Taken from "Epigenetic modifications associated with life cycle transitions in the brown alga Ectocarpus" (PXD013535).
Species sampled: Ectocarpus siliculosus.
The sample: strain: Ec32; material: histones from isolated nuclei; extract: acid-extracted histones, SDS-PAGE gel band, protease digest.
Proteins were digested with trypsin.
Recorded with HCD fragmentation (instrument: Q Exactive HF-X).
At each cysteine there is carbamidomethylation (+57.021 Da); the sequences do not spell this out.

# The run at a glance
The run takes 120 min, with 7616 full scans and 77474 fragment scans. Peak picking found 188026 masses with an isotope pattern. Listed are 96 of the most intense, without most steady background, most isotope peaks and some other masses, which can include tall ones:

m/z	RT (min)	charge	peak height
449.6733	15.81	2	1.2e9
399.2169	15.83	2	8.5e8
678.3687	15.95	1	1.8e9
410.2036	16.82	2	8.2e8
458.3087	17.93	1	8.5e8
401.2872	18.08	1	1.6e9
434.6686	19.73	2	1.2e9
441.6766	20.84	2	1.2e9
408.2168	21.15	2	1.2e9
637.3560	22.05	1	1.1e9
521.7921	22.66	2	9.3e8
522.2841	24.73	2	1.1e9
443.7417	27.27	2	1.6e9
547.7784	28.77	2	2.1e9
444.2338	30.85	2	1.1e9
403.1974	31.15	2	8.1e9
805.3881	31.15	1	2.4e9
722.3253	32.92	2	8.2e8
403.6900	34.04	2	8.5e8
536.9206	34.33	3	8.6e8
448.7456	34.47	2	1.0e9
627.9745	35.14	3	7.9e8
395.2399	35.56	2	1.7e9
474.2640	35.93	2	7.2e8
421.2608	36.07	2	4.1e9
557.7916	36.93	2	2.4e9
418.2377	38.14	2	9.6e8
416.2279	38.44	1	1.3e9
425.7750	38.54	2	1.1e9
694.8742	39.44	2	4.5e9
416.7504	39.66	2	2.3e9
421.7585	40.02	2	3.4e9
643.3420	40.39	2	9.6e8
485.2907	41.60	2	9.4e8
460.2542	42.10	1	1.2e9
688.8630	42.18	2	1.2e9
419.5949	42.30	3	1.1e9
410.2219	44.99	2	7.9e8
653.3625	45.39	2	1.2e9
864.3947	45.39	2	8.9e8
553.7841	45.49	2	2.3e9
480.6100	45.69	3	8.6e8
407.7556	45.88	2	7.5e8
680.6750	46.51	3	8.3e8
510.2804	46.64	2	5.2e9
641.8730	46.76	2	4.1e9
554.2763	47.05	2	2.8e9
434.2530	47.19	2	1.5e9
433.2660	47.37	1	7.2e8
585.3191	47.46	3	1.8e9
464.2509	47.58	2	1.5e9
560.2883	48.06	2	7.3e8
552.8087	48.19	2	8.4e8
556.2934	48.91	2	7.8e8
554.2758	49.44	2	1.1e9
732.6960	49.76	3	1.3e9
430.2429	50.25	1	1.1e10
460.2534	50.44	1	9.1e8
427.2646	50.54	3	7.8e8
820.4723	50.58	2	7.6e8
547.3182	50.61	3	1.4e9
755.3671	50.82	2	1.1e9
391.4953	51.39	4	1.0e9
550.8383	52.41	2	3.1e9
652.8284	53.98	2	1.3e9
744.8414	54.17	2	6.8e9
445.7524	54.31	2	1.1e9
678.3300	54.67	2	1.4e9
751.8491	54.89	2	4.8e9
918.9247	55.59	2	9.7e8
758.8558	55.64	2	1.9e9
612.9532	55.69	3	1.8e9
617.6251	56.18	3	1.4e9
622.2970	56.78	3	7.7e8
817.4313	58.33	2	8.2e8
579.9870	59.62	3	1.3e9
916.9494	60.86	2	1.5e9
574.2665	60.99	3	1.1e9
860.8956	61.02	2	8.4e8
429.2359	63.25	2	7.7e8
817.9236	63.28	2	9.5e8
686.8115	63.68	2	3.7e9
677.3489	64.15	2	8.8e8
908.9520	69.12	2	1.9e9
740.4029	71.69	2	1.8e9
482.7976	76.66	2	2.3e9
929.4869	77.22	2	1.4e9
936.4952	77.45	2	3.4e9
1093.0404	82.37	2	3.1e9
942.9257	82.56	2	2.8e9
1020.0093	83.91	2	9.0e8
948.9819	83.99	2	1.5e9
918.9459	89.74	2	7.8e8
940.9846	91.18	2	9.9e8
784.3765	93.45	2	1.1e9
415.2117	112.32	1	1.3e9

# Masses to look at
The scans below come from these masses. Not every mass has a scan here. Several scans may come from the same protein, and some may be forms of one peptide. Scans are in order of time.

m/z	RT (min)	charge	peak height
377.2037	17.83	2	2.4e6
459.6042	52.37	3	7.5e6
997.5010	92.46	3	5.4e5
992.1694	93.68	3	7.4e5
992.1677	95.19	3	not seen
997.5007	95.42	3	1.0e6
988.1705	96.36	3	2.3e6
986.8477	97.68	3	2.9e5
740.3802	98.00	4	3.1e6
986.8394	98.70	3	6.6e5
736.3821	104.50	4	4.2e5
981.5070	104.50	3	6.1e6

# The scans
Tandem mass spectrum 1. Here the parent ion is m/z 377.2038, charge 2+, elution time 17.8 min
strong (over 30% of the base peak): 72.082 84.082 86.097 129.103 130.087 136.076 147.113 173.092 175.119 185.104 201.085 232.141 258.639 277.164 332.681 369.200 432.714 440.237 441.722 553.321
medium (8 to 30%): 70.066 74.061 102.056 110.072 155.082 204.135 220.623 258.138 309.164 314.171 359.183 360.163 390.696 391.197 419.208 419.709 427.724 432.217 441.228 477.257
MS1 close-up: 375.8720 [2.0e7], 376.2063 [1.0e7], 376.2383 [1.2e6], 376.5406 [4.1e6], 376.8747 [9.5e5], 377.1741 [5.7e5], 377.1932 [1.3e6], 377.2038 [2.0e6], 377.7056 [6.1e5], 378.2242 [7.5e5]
Best match: AELAHGR
ID confidence: 0.98
From: Light harvesting complex protein (LHCP31, D7FUR2)
Assignments:
- 175.119: y1
- 232.141: y2
- 369.200: y3
- 440.237: y4
- 220.623: y4++
- 553.321: y5
- 277.164: y5++
- 201.085: b2
- 314.171: b3
- 332.681: y6-H2O++
- 173.092: a2
- 86.097: immonium L/I
- 102.056: immonium E
- 110.072: immonium H

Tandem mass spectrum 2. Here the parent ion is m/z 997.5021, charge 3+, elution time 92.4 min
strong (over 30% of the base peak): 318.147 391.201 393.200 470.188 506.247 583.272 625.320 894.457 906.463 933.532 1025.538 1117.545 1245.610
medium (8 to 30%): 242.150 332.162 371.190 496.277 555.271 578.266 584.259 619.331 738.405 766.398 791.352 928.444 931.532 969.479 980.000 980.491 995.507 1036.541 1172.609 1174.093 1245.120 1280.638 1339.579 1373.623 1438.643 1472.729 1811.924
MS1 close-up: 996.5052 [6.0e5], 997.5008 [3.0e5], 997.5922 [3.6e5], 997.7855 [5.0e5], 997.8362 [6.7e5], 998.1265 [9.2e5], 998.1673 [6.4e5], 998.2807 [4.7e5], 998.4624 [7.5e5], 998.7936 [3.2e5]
Best match: VAM[Oxidation]LAAAGW[Dioxidation]IFPEIYHFPGNTVLGPDR
ID confidence: 0.40
From: Light harvesting complex protein (LHCP31, D7FUR2), if the peptide is right
Assignments:
- 1025.538: y10
- 1172.609: y11
- 1472.729: y13
- 1811.924: y16
- 906.463: y16++
- 980.000: y17++
- 1036.541: y18++
- 1174.093: y20++
- 1245.120: y22++
- 1280.638: y23++
- 318.147: b3
- 1117.545: b20++

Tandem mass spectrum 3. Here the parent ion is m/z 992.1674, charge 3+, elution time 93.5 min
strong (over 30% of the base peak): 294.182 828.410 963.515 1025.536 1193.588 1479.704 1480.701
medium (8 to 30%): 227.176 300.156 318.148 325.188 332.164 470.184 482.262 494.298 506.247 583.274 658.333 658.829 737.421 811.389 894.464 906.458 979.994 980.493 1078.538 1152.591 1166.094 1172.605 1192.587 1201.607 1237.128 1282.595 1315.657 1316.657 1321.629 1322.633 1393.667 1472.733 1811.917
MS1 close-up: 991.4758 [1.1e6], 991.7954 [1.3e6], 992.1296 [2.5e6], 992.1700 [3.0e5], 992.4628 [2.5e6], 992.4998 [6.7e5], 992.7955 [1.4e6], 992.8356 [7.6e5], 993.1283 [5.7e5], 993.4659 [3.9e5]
Best match: VAM[Oxidation]LAAAGW[Oxidation]IFPEIYHFPGNTVLGPDR
ID confidence: 0.40
From: Light harvesting complex protein (LHCP31, D7FUR2), if the peptide is right
Assignments:
- 1025.536: y10
- 1172.605: y11
- 1472.733: y13
- 1811.917: y16
- 906.458: y16++
- 979.994: y17++
- 1166.094: y20++
- 1201.607: y21++
- 1237.128: y22++
- 318.148: b3
- 1192.587: y21-H2O++
- 332.164: int AM[Oxidation]L
- 980.493: y17++ M+1

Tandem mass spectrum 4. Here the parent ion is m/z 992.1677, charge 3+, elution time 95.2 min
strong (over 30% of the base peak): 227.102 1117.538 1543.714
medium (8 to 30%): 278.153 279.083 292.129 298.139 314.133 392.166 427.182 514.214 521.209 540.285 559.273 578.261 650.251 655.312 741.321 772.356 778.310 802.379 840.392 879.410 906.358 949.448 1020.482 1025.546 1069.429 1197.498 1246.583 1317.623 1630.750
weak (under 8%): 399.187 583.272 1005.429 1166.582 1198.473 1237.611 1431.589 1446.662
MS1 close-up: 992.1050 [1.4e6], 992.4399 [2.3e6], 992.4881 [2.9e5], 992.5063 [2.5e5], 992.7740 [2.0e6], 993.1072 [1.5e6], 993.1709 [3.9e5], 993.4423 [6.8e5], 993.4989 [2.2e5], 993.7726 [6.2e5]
Best match: not identified

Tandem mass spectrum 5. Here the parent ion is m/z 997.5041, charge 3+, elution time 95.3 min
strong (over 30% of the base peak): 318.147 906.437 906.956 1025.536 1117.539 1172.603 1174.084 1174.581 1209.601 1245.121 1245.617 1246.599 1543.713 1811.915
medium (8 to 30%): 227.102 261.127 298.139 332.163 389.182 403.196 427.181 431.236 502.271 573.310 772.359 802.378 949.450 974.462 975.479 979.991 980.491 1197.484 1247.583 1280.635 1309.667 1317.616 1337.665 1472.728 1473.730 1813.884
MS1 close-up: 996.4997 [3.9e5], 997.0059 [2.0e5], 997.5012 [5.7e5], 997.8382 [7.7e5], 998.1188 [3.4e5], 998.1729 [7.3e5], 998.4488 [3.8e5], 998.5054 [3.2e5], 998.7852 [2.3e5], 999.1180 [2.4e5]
Best match: VAM[Oxidation]LAAAGW[Dioxidation]IFPEIYHFPGNTVLGPDR
ID confidence: 0.40
From: Light harvesting complex protein (LHCP31, D7FUR2), if the peptide is right
Assignments:
- 1025.536: y10
- 1172.603: y11
- 1309.667: y12
- 1472.728: y13
- 1811.915: y16
- 979.991: y17++
- 1174.084: y20++
- 1209.601: y21++
- 1245.121: y22++
- 1280.635: y23++
- 318.147: b3
- 431.236: b4
- 502.271: b5
- 573.310: b6
- 1117.539: b20++
- 227.102: int PE
- 261.127: int M[Oxidation]L
- 332.163: int W[Dioxidation]I
- 389.182: int GW[Dioxidation]I
- 980.491: y17++ M+1
- 1174.581: y20++ M+1
- 1245.617: y22++ M+1
- 1473.730: y13 M+1

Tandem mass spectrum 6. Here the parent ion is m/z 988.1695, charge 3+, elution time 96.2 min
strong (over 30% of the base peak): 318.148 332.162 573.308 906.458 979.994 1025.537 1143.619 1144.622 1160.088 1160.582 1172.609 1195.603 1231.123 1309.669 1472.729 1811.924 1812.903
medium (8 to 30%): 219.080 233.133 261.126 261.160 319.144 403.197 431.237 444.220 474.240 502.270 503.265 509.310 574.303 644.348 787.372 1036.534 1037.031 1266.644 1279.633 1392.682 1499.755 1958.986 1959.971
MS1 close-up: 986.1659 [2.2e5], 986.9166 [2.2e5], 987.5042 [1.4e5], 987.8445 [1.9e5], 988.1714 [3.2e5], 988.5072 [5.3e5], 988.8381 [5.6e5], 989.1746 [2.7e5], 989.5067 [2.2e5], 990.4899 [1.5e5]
Best match: VAM[Oxidation]LAAAGW[Trp->Kynurenin]IFPEIYHFPGNTVLGPDR
ID confidence: 0.85
From: Light harvesting complex protein (LHCP31, D7FUR2)
Assignments:
- 444.220: y4
- 1025.537: y10
- 1172.609: y11
- 1309.669: y12
- 1472.729: y13
- 1811.924: y16
- 906.458: y16++
- 1958.986: y17
- 979.994: y17++
- 1036.534: y18++
- 1160.088: y20++
- 1195.603: y21++
- 1231.123: y22++
- 1266.644: y23++
- 318.148: b3
- 431.237: b4
- 502.270: b5
- 573.308: b6
- 644.348: b7
- 509.310: b6-CH4SO
- 1279.633: b24-H2O++
- 219.080: int AM[Oxidation]
- 233.133: int M[Oxidation]L-CO
- 261.126: int M[Oxidation]L
- 261.160: int IF
- 332.162: int AM[Oxidation]L
- 1037.031: y18++ M+1
- 1160.582: y20++ M+1

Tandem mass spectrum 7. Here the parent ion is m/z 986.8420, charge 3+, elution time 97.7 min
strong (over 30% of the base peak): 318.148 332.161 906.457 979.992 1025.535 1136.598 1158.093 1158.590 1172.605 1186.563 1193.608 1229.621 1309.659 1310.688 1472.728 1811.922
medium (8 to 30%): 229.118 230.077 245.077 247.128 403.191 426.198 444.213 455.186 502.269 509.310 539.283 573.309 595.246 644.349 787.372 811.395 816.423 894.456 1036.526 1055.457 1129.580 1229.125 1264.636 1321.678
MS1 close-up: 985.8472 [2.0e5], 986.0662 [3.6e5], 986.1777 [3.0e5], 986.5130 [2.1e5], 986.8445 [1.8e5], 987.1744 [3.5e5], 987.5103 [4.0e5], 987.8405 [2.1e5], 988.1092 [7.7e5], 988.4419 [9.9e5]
Compared with scan 6, the neutral mass is about 3.98 Da lighter. Recurring here: that scan's y10, y11, y12, y13, y16, y16++, y17++ and y18++. Moved by the same mass, divided by the ion's charge: scan 6's y20++ to 1158.093, y21++ to 1193.608, y22++ to 1229.125, y23++ to 1264.636.
Best match: VAM[Oxidation]LAAAGWIFPEIYHFPGNTVLGPDR
ID confidence: 0.99
From: Light harvesting complex protein (LHCP31, D7FUR2)
Assignments:
- 444.213: y4
- 1025.535: y10
- 1172.605: y11
- 1309.659: y12
- 1472.728: y13
- 1811.922: y16
- 906.457: y16++
- 979.992: y17++
- 1036.526: y18++
- 1129.580: y19++
- 1158.093: y20++
- 1193.608: y21++
- 1229.125: y22++
- 1264.636: y23++
- 318.148: b3
- 502.269: b5
- 573.309: b6
- 644.349: b7
- 539.283: y5-H2O
- 509.310: b6-CH4SO
- 332.161: int AM[Oxidation]L
- 787.372: int PEIYHF
- 1158.590: y20++ M+1
- 1229.621: y22++ M+1

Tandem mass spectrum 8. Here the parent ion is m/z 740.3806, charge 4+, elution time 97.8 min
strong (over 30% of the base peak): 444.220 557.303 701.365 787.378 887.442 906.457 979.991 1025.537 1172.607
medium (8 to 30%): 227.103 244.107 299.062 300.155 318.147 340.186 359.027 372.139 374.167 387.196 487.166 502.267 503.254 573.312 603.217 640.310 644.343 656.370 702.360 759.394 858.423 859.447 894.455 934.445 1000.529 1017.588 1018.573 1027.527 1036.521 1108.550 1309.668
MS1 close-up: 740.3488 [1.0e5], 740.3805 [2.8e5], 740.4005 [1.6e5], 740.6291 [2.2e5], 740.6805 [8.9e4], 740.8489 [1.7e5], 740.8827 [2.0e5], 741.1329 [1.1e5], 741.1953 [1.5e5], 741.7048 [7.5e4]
The same neutral mass as scan 7, at another charge and at about the same time. Recurring here: scan 7's b7, y4, y10, y11, y12, y16++, y17++ and y18++.
Best match: VAM[Oxidation]LAAAGWIFPEIYHFPGNTVLGPDR
ID confidence: 0.99
From: Light harvesting complex protein (LHCP31, D7FUR2)
Assignments:
- 387.196: y3
- 444.220: y4
- 557.303: y5
- 656.370: y6
- 1025.537: y10
- 1172.607: y11
- 1309.668: y12
- 906.457: y16++
- 979.991: y17++
- 1036.521: y18++
- 318.147: b3
- 502.267: b5
- 573.312: b6
- 644.343: b7
- 701.365: b8
- 887.442: b9
- 1000.529: b10
- 1027.527: y18-H2O++
- 859.447: a9
- 227.103: int PE
- 244.107: int GW
- 340.186: int PEI
- 503.254: int PEIY
- 640.310: int PEIYH
- 787.378: int PEIYHF

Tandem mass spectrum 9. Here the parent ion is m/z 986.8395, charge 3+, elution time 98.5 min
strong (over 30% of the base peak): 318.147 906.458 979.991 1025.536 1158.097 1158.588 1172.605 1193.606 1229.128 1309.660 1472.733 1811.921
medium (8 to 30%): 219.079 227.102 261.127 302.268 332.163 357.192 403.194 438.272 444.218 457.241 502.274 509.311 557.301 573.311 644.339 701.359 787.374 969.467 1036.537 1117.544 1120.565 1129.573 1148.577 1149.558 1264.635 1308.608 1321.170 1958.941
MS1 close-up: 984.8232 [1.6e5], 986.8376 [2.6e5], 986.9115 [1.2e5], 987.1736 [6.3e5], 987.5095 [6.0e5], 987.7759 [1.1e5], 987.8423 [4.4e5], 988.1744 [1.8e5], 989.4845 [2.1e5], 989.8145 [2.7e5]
Same neutral mass as scan 8, in a different charge state. Recurring here: scan 8's y4, y5, y10, y11, y12, y16++, y17++ and y18++.
Best match: VAM[Oxidation]LAAAGWIFPEIYHFPGNTVLGPDR
ID confidence: 0.99
From: Light harvesting complex protein (LHCP31, D7FUR2)
Assignments:
- 444.218: y4
- 557.301: y5
- 1025.536: y10
- 1172.605: y11
- 1309.660: y12
- 1472.733: y13
- 1811.921: y16
- 906.458: y16++
- 1958.941: y17
- 979.991: y17++
- 1036.537: y18++
- 1129.573: y19++
- 1158.097: y20++
- 1193.606: y21++
- 1229.128: y22++
- 1264.635: y23++
- 1321.170: y24++
- 318.147: b3
- 502.274: b5
- 573.311: b6
- 644.339: b7
- 701.359: b8
- 1120.565: y19-H2O++
- 1149.558: y20-NH3++
- 438.272: b5-CH4SO
- 509.311: b6-CH4SO
- 219.079: int AM[Oxidation]
- 227.102: int PE
- 261.127: int M[Oxidation]L
- 332.163: int AM[Oxidation]L
- 357.192: int GWI
- 787.374: int PEIYHF

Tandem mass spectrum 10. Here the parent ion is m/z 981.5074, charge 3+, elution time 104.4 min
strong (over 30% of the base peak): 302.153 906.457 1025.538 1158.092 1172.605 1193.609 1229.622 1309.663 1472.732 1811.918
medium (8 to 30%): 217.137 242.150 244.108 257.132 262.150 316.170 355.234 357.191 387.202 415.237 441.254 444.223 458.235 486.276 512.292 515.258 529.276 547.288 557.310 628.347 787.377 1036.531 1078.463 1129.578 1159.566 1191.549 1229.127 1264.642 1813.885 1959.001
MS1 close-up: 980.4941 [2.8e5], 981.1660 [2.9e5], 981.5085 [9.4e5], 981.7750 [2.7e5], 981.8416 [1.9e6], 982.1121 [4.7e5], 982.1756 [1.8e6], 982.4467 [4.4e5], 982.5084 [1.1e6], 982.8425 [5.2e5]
Relative to scan 8, the neutral mass is about 15.99 Da lighter. Shared peaks include scan 8's y3, y4, y10, y11, y12 and y16++. Shifted by that mass: scan 8's b3 to 302.153, b5 to 486.276, b6 to 557.310, b7 to 628.347.
Best match: VAMLAAAGWIFPEIYHFPGNTVLGPDR
ID confidence: 0.99
From: Light harvesting complex protein (LHCP31, D7FUR2)
Assignments:
- 387.202: y3
- 444.223: y4
- 1025.538: y10
- 1172.605: y11
- 1309.663: y12
- 1472.732: y13
- 1811.918: y16
- 906.457: y16++
- 1959.001: y17
- 1129.578: y19++
- 1158.092: y20++
- 1229.127: y22++
- 1264.642: y23++
- 302.153: b3
- 415.237: b4
- 486.276: b5
- 557.310: b6
- 628.347: b7
- 1036.531: b19++
- 1193.609: b22++
- 244.108: int GW
- 316.170: int AML
- 357.191: int GWI
- 787.377: int PEIYHF
- 1229.622: y22++ M+1

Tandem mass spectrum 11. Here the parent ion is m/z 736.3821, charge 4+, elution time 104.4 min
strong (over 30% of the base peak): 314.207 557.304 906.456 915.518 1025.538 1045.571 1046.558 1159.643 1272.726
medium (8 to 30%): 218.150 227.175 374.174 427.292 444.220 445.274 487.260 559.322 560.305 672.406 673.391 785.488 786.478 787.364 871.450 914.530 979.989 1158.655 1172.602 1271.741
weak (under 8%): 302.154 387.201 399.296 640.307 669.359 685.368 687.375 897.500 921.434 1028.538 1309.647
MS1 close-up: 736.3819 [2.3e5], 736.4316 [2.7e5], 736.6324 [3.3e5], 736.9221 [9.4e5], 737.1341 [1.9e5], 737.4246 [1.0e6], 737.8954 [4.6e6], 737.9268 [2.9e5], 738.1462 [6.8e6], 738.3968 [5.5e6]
The same neutral mass as scan 10, in a different charge state and at about the same time. Shared peaks include that scan's b3, b6, y3, y4, y10, y11, y12 and y16++.
Best match: VAMLAAAGWIFPEIYHFPGNTVLGPDR
ID confidence: 0.90
From: Light harvesting complex protein (LHCP31, D7FUR2)
Assignments:
- 387.201: y3
- 444.220: y4
- 1025.538: y10
- 1172.602: y11
- 1309.647: y12
- 906.456: y16++
- 979.989: y17++
- 302.154: b3
- 557.304: b6
- 685.368: b8
- 871.450: b9
- 640.307: int PEIYH
Likely also present: TVLIMELINNIAK, 2+, precursor 736.43. Ions: y2 218.150, b3 314.207, b4 427.292, y4 445.274, y5 559.322, y6 672.406, b6 687.375, y7 785.488, y8 914.530, y9 1045.571, y10 1158.655, y11 1271.741

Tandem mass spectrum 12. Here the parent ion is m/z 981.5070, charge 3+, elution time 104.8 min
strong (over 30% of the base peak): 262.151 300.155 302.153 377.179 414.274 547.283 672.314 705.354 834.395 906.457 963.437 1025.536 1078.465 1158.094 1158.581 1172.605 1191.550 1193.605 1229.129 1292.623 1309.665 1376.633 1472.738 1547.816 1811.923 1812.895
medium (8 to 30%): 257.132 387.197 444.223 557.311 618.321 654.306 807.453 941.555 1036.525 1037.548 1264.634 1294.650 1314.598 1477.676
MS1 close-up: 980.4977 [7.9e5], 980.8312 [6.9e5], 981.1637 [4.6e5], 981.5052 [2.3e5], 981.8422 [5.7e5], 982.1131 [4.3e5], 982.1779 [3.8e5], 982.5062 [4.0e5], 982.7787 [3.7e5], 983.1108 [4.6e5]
The same neutral mass as scan 11, at another charge and at about the same time. Recurring here: that scan's b3, b6, y3, y4, y10, y11, y12 and y16++.
Best match: VAMLAAAGWIFPEIYHFPGNTVLGPDR
ID confidence: 0.99
From: Light harvesting complex protein (LHCP31, D7FUR2)
Assignments:
- 387.197: y3
- 444.223: y4
- 1025.536: y10
- 1172.605: y11
- 1309.665: y12
- 1472.738: y13
- 906.457: y16++
- 1158.094: y20++
- 1229.129: y22++
- 1264.634: y23++
- 302.153: b3
- 557.311: b6
- 1036.525: b19++
- 1193.605: b22++

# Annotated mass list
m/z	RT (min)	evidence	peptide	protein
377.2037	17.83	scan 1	AELAHGR	LHCP31
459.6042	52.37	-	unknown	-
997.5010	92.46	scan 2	VAM[Oxidation]LAAAGW[Dioxidation]IFPEIYHFPGNTVLGPDR (only a guess)	LHCP31, if the peptide is right
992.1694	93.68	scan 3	VAM[Oxidation]LAAAGW[Oxidation]IFPEIYHFPGNTVLGPDR (only a guess)	LHCP31, if the peptide is right
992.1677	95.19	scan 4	unknown	-
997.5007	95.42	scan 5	VAM[Oxidation]LAAAGW[Dioxidation]IFPEIYHFPGNTVLGPDR (only a guess)	LHCP31, if the peptide is right
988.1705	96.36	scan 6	VAM[Oxidation]LAAAGW[Trp->Kynurenin]IFPEIYHFPGNTVLGPDR	LHCP31
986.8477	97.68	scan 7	VAM[Oxidation]LAAAGWIFPEIYHFPGNTVLGPDR	LHCP31
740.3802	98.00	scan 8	VAM[Oxidation]LAAAGWIFPEIYHFPGNTVLGPDR	LHCP31
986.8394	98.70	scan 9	VAM[Oxidation]LAAAGWIFPEIYHFPGNTVLGPDR	LHCP31
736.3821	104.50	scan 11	VAMLAAAGWIFPEIYHFPGNTVLGPDR	LHCP31
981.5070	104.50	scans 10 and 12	VAMLAAAGWIFPEIYHFPGNTVLGPDR	LHCP31

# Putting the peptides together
- Scans 1, 6, 7, 8, 9, 10, 11 and 12: 2 peptides of Light harvesting complex protein (LHCP31, D7FUR2). These scans cover residues 99-132 of its 256 residues. Scans 2, 3 and 5 may belong here too.